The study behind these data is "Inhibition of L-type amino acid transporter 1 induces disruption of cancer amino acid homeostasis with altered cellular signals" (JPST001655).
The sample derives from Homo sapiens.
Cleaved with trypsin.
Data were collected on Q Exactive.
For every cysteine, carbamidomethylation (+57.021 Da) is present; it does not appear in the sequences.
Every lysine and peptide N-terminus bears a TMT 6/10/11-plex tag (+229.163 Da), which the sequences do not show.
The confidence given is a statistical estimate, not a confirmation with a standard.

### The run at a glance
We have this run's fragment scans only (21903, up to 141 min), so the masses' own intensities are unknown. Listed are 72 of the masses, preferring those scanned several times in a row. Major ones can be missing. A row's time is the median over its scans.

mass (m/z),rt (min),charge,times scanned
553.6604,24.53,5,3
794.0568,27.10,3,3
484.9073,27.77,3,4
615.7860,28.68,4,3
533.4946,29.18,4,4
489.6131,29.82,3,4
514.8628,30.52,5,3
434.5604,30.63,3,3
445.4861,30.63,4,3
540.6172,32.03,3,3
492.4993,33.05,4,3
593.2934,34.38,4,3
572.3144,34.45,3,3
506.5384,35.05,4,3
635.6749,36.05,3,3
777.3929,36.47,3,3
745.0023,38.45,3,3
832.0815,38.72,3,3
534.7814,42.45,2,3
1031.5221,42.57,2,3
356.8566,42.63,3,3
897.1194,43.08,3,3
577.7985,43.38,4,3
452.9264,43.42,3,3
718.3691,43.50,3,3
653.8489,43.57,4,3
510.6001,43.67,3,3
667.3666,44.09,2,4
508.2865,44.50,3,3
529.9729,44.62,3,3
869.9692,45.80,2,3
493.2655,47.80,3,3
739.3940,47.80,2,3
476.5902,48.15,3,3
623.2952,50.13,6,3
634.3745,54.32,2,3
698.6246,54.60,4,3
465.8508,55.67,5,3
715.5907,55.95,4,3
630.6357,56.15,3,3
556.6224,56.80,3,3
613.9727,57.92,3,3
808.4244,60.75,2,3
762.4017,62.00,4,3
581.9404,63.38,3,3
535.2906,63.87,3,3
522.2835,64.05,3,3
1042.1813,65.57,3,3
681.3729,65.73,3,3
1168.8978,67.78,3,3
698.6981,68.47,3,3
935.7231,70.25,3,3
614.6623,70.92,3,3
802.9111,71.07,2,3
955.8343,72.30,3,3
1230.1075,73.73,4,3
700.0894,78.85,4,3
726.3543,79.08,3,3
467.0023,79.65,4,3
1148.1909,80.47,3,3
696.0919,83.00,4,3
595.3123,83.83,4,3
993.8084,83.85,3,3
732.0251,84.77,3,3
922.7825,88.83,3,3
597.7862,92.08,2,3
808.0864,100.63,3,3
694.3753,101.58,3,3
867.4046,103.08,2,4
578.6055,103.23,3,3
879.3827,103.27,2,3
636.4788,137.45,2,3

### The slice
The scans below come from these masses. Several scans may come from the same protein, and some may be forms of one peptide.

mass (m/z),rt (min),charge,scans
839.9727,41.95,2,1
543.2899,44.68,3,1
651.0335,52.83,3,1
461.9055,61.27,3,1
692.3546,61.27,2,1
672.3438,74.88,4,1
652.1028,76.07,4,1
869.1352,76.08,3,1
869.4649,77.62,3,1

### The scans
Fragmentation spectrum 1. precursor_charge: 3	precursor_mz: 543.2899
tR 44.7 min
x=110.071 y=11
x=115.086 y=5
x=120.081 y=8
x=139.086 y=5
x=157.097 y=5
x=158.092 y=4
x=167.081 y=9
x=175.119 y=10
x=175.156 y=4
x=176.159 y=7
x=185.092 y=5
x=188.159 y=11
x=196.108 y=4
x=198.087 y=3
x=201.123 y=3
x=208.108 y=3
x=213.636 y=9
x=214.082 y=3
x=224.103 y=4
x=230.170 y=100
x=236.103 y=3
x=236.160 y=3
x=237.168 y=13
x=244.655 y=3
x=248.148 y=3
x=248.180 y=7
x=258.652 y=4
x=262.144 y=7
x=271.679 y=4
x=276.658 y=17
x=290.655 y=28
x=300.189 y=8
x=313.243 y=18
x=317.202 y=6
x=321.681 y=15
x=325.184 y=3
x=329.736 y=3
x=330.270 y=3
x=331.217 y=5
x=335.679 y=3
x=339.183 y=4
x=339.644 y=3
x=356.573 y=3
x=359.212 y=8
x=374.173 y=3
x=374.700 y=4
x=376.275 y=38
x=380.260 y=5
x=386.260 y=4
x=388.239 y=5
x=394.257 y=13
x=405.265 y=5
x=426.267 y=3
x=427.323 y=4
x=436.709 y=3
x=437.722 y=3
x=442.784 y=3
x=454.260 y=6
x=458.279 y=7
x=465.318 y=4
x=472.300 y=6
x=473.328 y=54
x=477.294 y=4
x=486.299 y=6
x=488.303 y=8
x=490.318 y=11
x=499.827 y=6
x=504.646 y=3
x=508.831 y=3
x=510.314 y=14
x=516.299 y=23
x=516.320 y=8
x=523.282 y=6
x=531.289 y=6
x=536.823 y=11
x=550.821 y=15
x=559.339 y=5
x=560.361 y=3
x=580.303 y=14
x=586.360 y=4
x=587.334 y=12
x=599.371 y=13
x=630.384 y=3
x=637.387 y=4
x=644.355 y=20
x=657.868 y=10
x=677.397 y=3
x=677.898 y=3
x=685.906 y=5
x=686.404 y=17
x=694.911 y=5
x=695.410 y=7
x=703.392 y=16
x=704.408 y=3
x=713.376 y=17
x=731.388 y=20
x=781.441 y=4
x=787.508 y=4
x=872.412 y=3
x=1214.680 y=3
Peak annotations: y1 = 376.28; y2 = 473.33; y2²⁺ = 237.17; b1 = 331.22; b2 = 388.24; b3 = 516.30; b4 = 587.33; b5 = 644.36; b6 = 731.39; y3-H3PO4²⁺ = 271.68; y4-H3PO4 = 599.37; y4-H3PO4²⁺ = 300.19; y5-H3PO4 = 686.40; b6-H2O = 713.38; a3 = 488.30; a4 = 559.34; a6 = 703.39; intact tag = 230.17
Ranked matches:
1) TGQAGSLSGS[Phospho]PK: fairly high, 95%
Protein: MYND-type zinc finger-containing chromatin reader ZMYND8 (ZMYND8, Q9ULU4)

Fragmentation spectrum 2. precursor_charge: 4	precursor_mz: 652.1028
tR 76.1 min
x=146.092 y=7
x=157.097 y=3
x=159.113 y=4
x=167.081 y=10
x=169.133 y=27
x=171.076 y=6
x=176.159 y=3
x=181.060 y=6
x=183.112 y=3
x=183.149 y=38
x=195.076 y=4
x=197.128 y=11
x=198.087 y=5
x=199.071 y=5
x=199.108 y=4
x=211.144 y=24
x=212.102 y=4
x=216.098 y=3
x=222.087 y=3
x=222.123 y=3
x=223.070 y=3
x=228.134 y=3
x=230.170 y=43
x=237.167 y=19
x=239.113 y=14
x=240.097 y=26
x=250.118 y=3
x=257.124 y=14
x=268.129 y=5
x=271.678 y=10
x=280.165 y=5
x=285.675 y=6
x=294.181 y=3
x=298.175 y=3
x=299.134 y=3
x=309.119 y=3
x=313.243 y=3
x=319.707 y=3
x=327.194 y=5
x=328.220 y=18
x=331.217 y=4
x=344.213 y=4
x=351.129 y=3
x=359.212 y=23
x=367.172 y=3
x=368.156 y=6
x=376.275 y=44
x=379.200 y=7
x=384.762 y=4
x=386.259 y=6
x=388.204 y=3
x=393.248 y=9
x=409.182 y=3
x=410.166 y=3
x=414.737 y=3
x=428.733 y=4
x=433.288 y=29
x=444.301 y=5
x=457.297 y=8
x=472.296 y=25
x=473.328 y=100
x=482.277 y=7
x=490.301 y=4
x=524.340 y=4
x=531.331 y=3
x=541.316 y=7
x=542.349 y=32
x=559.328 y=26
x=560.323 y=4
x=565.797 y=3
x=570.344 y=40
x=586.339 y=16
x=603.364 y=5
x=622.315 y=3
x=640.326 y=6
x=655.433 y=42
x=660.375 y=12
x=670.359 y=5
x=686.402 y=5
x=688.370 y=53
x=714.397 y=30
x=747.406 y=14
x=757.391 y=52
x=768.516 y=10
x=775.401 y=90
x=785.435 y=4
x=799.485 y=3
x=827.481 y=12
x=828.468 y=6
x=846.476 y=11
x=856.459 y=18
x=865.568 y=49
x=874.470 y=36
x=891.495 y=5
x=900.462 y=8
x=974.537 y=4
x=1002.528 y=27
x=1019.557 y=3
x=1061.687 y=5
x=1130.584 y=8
Peak annotations: y1 = 376.28; y2 = 473.33; y2²⁺ = 237.17; y3 = 640.33; y6²⁺ = 482.28; b1 = 359.21; b2 = 472.30; b3 = 559.33; b4 = 688.37; b5 = 775.40; b6 = 874.47; b7 = 1002.53; b8 = 1130.58; y3-H3PO4 = 542.35; y3-H2O = 622.32; y3-H3PO4²⁺ = 271.68; y4-H3PO4 = 655.43; y4-H3PO4²⁺ = 328.22; y5-H3PO4 = 768.52; y5-H3PO4²⁺ = 384.76; y6-H3PO4 = 865.57; y6-H3PO4²⁺ = 433.29; y8-H3PO4 = 1061.69; b3-H2O = 541.32; b4-H2O = 670.36; b5-H2O = 757.39; b6-H2O = 856.46; a1 = 331.22; a2 = 444.30; a3 = 531.33; a4 = 660.38; a5 = 747.41; a6 = 846.48; a7 = 974.54; PV-CO internal = 169.13; PL-CO internal = 183.15; PV internal = 197.13; QS-H2O internal = 198.09; TP internal = 199.11; PL internal = 211.14; QS internal = 216.10; VQ internal = 228.13; QQ internal = 257.12; TPV-H2O internal = 280.17; PVP internal = 294.18; TPV internal = 298.18; intact tag = 230.17
Ranked matches:
1) ELSESVQQQSTPVPLIS[Phospho]PK: high, 99%
Protein: MYND-type zinc finger-containing chromatin reader ZMYND8 (ZMYND8, Q9ULU4)

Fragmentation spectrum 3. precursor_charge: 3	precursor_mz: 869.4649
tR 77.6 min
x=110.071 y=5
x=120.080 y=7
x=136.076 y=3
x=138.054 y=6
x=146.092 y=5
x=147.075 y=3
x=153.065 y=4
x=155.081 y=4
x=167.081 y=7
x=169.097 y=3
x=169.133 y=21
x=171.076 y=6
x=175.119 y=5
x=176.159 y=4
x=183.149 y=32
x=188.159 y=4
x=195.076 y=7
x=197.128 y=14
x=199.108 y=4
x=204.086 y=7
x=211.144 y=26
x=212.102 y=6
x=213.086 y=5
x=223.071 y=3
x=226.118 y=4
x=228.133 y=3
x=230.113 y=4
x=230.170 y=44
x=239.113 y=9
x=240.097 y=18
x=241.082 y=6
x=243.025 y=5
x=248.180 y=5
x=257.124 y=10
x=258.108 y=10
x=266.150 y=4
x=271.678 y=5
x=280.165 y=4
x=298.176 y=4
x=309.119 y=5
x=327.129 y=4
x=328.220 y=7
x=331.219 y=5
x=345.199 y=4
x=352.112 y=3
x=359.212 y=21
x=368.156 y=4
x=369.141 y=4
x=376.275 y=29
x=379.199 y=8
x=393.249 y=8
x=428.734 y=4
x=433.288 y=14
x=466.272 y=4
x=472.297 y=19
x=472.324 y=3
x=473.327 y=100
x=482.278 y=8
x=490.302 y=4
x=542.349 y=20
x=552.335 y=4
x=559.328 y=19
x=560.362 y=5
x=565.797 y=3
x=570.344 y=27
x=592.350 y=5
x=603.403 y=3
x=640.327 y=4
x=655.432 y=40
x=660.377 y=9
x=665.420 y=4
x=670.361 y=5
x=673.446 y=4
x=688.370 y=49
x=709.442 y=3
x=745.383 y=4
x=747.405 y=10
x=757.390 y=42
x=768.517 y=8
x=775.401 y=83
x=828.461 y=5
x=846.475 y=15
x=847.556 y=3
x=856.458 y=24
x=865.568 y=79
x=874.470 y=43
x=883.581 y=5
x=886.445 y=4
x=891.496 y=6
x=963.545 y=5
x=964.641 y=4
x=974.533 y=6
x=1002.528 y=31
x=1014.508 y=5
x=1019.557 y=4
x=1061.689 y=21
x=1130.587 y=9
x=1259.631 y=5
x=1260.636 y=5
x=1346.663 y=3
Peak annotations: y1 = 376.28; y2 = 473.33; y3 = 640.33; y6 = 963.55; y6²⁺ = 482.28; b1 = 359.21; b2 = 472.30; b3 = 559.33; b4 = 688.37; b5 = 775.40; b6 = 874.47; b7 = 1002.53; b8 = 1130.59; y3-H3PO4 = 542.35; y3-H3PO4²⁺ = 271.68; y4-H3PO4 = 655.43; y4-H3PO4²⁺ = 328.22; y5-H3PO4 = 768.52; y6-H3PO4 = 865.57; y6-H3PO4²⁺ = 433.29; y7-H3PO4 = 964.64; y8-H3PO4 = 1061.69; b4-H2O = 670.36; b5-H2O = 757.39; b6-H2O = 856.46; a1 = 331.22; a4 = 660.38; a5 = 747.41; a6 = 846.48; a7 = 974.53; PV-CO internal = 169.13; PL-CO internal = 183.15; PV internal = 197.13; TP internal = 199.11; PL internal = 211.14; VQ internal = 228.13; QQ internal = 257.12; TPV-H2O internal = 280.17; TPV internal = 298.18; intact tag = 230.17
Ranked matches:
1) ELSESVQQQSTPVPLIS[Phospho]PK at M+1: high, 99%
Protein: MYND-type zinc finger-containing chromatin reader ZMYND8 (ZMYND8, Q9ULU4)

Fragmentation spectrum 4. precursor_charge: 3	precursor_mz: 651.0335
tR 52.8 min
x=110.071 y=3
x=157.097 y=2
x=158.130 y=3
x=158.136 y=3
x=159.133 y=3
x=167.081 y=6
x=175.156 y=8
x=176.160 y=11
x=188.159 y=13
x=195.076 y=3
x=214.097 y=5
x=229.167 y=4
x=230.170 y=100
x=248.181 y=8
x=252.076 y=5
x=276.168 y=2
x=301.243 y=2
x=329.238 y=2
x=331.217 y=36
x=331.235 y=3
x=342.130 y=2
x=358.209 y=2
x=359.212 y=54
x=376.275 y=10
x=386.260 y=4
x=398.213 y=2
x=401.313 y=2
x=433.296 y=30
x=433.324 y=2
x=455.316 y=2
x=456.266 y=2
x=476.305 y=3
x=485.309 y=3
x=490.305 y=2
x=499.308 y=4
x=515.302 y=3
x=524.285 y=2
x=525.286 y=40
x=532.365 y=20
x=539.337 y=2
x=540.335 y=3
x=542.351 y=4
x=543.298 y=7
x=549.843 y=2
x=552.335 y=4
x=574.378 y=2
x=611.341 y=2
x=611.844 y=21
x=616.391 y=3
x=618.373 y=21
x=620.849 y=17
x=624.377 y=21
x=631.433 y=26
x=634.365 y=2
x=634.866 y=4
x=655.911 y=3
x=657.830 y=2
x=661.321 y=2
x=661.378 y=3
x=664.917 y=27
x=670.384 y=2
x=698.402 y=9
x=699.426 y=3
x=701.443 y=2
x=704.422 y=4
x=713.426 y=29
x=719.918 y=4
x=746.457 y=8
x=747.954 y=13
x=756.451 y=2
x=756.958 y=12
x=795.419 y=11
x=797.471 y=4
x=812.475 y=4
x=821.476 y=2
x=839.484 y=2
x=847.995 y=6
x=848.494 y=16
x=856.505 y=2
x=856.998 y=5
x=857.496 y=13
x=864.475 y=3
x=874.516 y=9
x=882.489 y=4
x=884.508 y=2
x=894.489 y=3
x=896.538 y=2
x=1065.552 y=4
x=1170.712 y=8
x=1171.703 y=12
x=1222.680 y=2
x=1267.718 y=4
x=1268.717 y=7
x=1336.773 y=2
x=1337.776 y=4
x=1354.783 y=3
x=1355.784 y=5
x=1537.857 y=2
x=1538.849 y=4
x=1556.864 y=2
Peak annotations: y1 = 376.28; y2 = 433.30; y3 = 532.37; y4 = 631.43; y5 = 746.46; y6 = 874.52; y7²⁺ = 616.39; y8²⁺ = 664.92; b1 = 359.21; b2 = 456.27; y6-H2O = 856.51; y6-NH3 = 857.50; y8-H2O²⁺ = 655.91; y9-H3PO4²⁺ = 699.43; y10-H3PO4²⁺ = 747.95; b3-H3PO4 = 525.29; b5-H3PO4²⁺ = 490.31; b7-H3PO4 = 1222.68; b7-H3PO4²⁺ = 611.84; b8-H3PO4²⁺ = 661.38; a1 = 331.22; precursor-H3PO4³⁺ = 618.37; VG internal = 157.10; PK internal = 455.32; PKQD internal = 698.40; PKQDV internal = 797.47; PKQDVV internal = 896.54; intact tag = 230.17
Ranked matches:
1) EPS[Phospho]PKQDVVGK: high, 99%
Protein: MYND-type zinc finger-containing chromatin reader ZMYND8 (ZMYND8, Q9ULU4)

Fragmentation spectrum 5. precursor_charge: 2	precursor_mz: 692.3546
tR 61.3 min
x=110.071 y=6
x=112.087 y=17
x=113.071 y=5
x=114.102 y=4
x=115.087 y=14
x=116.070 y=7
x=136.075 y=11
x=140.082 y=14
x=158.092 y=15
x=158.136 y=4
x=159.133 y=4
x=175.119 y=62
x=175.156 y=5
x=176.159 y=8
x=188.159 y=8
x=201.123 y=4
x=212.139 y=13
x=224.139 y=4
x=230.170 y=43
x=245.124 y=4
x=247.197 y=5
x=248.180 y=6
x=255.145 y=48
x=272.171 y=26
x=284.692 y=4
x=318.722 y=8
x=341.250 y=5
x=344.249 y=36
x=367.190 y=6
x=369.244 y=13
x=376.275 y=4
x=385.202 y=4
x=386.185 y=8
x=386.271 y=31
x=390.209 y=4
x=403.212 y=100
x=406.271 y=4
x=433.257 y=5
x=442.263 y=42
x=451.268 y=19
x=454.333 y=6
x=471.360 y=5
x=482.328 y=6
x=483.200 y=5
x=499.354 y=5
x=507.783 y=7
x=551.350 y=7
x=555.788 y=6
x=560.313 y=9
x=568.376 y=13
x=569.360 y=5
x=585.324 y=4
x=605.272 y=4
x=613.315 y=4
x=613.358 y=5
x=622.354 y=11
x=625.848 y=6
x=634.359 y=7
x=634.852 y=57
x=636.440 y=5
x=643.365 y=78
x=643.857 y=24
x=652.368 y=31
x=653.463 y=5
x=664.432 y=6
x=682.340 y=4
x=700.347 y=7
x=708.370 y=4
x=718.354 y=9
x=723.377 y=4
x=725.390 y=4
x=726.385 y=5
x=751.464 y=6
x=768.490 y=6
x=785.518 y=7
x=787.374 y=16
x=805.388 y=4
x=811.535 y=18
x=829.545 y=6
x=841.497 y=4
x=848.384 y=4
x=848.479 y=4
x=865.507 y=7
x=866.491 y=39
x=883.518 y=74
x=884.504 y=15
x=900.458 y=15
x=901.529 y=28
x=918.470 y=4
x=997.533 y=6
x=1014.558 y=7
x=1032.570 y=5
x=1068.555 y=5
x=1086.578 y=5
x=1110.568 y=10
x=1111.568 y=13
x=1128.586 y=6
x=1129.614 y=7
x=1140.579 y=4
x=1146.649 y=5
Peak annotations: y1 = 175.12; y2 = 272.17; y3 = 403.21; y5 = 605.27; y6 = 718.35; b1 = 386.27; b2 = 499.35; y1-NH3 = 158.09; y2-NH3 = 255.15; y3-H2O = 385.20; y3-NH3 = 386.19; y6-H2O = 700.35; y7-H3PO4 = 787.37; y8-H3PO4 = 900.46; b2-NH3 = 482.33; b3-H3PO4 = 568.38; b5-H3PO4 = 768.49; b6-H3PO4 = 883.52; b6-H3PO4²⁺ = 442.26; b7-H3PO4 = 1014.56; b7-H3PO4²⁺ = 507.78; a2 = 471.36; precursor-H3PO4²⁺ = 643.37; LS internal = 201.12; R-NH3 immonium = 112.09; intact tag = 230.17
Ranked matches:
1) RIS[Phospho]LSDMPR: fairly high, 85%
2) RISLS[Phospho]DMPR: very low, 10%
Protein: MYND-type zinc finger-containing chromatin reader ZMYND8 (ZMYND8, Q9ULU4)

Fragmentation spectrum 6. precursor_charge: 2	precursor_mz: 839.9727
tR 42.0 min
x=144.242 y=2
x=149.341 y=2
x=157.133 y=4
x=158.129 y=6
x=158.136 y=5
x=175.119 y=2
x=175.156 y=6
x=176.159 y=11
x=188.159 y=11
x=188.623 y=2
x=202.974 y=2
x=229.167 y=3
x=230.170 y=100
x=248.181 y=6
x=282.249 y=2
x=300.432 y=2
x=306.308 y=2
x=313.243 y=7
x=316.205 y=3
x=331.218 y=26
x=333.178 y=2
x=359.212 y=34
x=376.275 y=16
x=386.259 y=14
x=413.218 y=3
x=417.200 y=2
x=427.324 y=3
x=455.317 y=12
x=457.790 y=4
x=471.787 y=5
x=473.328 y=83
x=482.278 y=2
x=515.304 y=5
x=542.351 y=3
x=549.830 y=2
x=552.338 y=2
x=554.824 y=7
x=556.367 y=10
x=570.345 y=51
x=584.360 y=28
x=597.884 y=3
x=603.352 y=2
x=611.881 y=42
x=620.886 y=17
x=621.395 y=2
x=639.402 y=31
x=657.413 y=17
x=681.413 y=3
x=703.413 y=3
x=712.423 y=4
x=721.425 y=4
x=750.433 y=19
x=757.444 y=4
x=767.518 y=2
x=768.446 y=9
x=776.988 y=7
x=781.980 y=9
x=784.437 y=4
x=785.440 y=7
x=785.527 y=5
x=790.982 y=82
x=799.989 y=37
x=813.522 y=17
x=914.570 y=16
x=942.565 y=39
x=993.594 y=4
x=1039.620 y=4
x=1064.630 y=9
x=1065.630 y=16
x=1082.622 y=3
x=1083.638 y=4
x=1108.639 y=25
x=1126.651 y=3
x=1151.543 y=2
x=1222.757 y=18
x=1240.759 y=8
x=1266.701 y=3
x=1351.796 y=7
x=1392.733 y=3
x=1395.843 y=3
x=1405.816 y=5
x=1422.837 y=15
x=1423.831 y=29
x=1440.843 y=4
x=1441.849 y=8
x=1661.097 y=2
Peak annotations: y1 = 376.28; y2 = 473.33; b1 = 359.21; b3 = 813.52; b4 = 942.57; b4²⁺ = 471.79; b5 = 1039.62; y2-H2O = 455.32; y3-H3PO4 = 542.35; y4-H3PO4 = 639.40; y5-H3PO4 = 768.45; y7-H3PO4 = 1222.76; y7-H3PO4²⁺ = 611.88; b6-H3PO4 = 1108.64; b6-H3PO4²⁺ = 554.82; b7-H3PO4²⁺ = 603.35; a1 = 331.22; a3 = 785.53; a4 = 914.57; precursor-H3PO4²⁺ = 790.98; PKE internal = 584.36; PKEP internal = 681.41; intact tag = 230.17
Ranked matches:
1) EPKEPS[Phospho]PK: high, 99%
Protein: MYND-type zinc finger-containing chromatin reader ZMYND8 (ZMYND8, Q9ULU4)

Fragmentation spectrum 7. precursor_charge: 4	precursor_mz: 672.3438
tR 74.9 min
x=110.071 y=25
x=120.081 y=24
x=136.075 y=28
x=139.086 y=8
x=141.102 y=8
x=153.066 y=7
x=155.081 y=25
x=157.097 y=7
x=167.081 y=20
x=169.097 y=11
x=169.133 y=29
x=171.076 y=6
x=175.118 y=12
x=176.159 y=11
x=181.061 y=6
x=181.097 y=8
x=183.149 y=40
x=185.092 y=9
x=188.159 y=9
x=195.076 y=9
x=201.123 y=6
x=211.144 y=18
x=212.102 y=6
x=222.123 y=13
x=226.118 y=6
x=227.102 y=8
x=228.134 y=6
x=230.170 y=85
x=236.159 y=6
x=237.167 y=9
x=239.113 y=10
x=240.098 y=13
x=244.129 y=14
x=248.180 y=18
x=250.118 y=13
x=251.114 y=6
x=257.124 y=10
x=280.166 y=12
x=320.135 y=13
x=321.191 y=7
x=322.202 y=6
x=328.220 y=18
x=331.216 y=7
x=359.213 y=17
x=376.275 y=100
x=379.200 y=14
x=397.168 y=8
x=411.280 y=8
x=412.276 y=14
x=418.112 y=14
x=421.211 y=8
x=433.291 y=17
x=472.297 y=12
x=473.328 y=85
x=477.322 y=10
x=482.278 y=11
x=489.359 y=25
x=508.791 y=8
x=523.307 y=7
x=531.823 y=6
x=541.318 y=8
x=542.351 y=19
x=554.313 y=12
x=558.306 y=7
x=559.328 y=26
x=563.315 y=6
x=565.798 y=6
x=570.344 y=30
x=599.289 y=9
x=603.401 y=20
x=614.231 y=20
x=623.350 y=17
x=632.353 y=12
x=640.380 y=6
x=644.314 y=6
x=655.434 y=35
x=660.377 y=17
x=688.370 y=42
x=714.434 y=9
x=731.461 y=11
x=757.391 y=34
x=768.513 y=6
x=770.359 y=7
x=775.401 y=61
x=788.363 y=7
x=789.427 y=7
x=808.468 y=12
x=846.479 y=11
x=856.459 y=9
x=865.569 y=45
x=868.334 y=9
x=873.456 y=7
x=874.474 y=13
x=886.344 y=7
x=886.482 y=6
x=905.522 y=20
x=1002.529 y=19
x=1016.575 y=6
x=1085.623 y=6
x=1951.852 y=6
Peak annotations: y1 = 376.28; y2 = 473.33; y2²⁺ = 237.17; y6²⁺ = 482.28; b1 = 359.21; b2 = 472.30; b3 = 559.33; b4 = 688.37; b5 = 775.40; b6 = 874.47; b7 = 1002.53; y3-H3PO4 = 542.35; y4-H3PO4 = 655.43; y4-H3PO4²⁺ = 328.22; y5-H3PO4 = 768.51; y6-H3PO4 = 865.57; y6-H3PO4²⁺ = 433.29; b3-H2O = 541.32; b5-H2O = 757.39; b6-H2O = 856.46; a1 = 331.22; a4 = 660.38; a6 = 846.48; intact tag = 230.17
Ranked matches:
1) ELSESVQQQST[Phospho]PVPLIS[Phospho]PK at M+1: medium, 70%
2) ELSESVQQQS[Phospho]TPVPLIS[Phospho]PK at M+1: very low, 25%
Protein: MYND-type zinc finger-containing chromatin reader ZMYND8 (ZMYND8, Q9ULU4)

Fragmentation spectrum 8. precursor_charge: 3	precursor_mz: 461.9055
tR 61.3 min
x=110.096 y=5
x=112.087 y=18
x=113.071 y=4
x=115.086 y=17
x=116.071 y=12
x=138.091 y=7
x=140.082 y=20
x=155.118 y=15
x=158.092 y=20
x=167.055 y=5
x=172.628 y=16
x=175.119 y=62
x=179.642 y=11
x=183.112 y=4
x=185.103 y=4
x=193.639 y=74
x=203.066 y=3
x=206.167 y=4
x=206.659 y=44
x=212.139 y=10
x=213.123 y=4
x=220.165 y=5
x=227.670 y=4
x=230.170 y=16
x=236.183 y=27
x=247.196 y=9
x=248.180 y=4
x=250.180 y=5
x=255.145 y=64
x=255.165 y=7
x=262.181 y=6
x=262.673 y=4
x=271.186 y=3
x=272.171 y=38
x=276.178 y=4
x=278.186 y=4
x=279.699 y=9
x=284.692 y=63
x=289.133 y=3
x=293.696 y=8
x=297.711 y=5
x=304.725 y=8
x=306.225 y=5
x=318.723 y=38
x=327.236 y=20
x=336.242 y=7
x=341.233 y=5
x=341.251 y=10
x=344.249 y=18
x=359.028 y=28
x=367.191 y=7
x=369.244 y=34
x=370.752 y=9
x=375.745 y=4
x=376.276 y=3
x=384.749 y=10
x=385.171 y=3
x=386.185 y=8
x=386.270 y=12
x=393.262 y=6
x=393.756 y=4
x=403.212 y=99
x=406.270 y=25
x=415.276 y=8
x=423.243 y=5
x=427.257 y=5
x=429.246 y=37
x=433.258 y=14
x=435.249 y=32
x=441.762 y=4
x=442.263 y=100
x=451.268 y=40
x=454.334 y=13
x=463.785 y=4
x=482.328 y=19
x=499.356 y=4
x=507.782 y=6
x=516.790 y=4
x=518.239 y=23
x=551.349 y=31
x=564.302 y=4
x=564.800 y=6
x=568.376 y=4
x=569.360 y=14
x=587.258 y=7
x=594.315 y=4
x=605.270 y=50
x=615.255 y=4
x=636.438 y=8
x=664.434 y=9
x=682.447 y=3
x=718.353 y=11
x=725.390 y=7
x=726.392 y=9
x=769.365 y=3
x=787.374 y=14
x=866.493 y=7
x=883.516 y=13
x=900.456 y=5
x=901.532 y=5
Same neutral mass as scan 5, in a different charge state and at about the same time. Recurring here: that scan's b1, b2, y1, y2, y3, y5 and y6.
Peak annotations: y1 = 175.12; y2 = 272.17; y3 = 403.21; y4 = 518.24; y5 = 605.27; y6 = 718.35; b1 = 386.27; b1²⁺ = 193.64; b2 = 499.36; b2²⁺ = 250.18; y1-NH3 = 158.09; y2-NH3 = 255.15; y3-NH3 = 386.19; y5-H2O = 587.26; y7-H3PO4 = 787.37; y8-H3PO4 = 900.46; b2-NH3 = 482.33; b3-H3PO4 = 568.38; b3-H3PO4²⁺ = 284.69; b4-H3PO4²⁺ = 341.23; b5-H3PO4²⁺ = 384.75; b6-H3PO4 = 883.52; b6-H3PO4²⁺ = 442.26; b7-H3PO4²⁺ = 507.78; precursor-H3PO4³⁺ = 429.25; SD internal = 203.07; R-NH3 immonium = 112.09; intact tag = 230.17
Ranked matches:
1) RIS[Phospho]LSDMPR: high, 99%
Protein: MYND-type zinc finger-containing chromatin reader ZMYND8 (ZMYND8, Q9ULU4)

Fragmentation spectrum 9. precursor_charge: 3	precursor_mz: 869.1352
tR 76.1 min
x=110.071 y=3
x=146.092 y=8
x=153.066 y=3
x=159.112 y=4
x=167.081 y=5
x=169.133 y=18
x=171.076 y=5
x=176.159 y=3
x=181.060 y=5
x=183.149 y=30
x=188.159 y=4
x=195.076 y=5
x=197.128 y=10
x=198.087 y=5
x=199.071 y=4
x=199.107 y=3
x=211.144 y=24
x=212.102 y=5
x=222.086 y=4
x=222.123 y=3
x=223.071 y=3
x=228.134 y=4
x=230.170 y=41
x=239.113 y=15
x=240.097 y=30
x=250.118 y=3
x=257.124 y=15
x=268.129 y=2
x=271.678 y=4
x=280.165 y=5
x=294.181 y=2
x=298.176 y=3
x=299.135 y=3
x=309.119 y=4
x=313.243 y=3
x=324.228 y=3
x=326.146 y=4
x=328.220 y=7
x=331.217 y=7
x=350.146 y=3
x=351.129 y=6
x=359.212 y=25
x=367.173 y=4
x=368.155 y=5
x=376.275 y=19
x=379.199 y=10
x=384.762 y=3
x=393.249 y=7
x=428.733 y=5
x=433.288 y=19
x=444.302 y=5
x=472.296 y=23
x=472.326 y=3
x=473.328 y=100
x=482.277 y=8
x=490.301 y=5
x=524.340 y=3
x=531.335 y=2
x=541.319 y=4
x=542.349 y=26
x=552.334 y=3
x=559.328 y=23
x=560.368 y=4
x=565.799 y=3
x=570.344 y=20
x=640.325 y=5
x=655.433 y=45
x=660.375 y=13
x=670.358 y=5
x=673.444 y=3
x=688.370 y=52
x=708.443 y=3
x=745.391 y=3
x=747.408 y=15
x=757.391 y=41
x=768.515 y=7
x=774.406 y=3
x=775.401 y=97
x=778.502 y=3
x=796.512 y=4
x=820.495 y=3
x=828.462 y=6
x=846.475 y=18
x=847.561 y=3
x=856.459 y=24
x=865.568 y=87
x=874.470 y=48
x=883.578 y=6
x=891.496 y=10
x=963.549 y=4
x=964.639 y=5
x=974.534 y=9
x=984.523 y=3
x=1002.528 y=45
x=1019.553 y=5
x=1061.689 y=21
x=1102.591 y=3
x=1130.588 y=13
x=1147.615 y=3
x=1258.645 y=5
Same neutral mass as scan 2, at another charge and at about the same time. Recurring here: scan 2's b5, b6, b7, b8, y1, y2, y3 and y6²⁺.
Peak annotations: y1 = 376.28; y2 = 473.33; y3 = 640.33; y6 = 963.55; y6²⁺ = 482.28; b1 = 359.21; b2 = 472.30; b3 = 559.33; b4 = 688.37; b5 = 775.40; b6 = 874.47; b7 = 1002.53; b8 = 1130.59; b9 = 1258.65; y3-H3PO4 = 542.35; y3-H3PO4²⁺ = 271.68; y4-H3PO4 = 655.43; y4-H3PO4²⁺ = 328.22; y5-H3PO4 = 768.52; y5-H3PO4²⁺ = 384.76; y6-H3PO4 = 865.57; y6-H3PO4²⁺ = 433.29; y7-H3PO4 = 964.64; y8-H3PO4 = 1061.69; b3-H2O = 541.32; b4-H2O = 670.36; b5-H2O = 757.39; b6-H2O = 856.46; b7-H2O = 984.52; a1 = 331.22; a2 = 444.30; a3 = 531.34; a4 = 660.38; a5 = 747.41; a6 = 846.48; a7 = 974.53; a8 = 1102.59; PV-CO internal = 169.13; PL-CO internal = 183.15; PV internal = 197.13; TP internal = 199.11; PL internal = 211.14; VQ internal = 228.13; QQ internal = 257.12; TPV-H2O internal = 280.17; PVP internal = 294.18; TPV internal = 298.18; PLI internal = 324.23; intact tag = 230.17
Ranked matches:
1) ELSESVQQQSTPVPLIS[Phospho]PK: high, 99%
Protein: MYND-type zinc finger-containing chromatin reader ZMYND8 (ZMYND8, Q9ULU4)

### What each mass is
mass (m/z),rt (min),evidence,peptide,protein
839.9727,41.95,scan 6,EPKEPS[Phospho]PK,ZMYND8
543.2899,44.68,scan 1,TGQAGSLSGS[Phospho]PK,ZMYND8
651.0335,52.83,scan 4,EPS[Phospho]PKQDVVGK,ZMYND8
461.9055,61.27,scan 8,RIS[Phospho]LSDMPR,ZMYND8
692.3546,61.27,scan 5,RIS[Phospho]LSDMPR (site uncertain),ZMYND8
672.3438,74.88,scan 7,ELSESVQQQST[Phospho]PVPLIS[Phospho]PK at M+1 (site uncertain),ZMYND8
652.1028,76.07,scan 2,ELSESVQQQSTPVPLIS[Phospho]PK,ZMYND8
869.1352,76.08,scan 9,ELSESVQQQSTPVPLIS[Phospho]PK,ZMYND8
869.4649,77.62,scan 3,ELSESVQQQSTPVPLIS[Phospho]PK at M+1,ZMYND8

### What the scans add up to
- Scans 1, 2, 3, 4, 5, 6, 7, 8 and 9: 5 peptides of MYND-type zinc finger-containing chromatin reader ZMYND8 (ZMYND8, Q9ULU4). These scans cover residues 423-431, 481-492, 531-549 and 732-745 of its 1186 residues.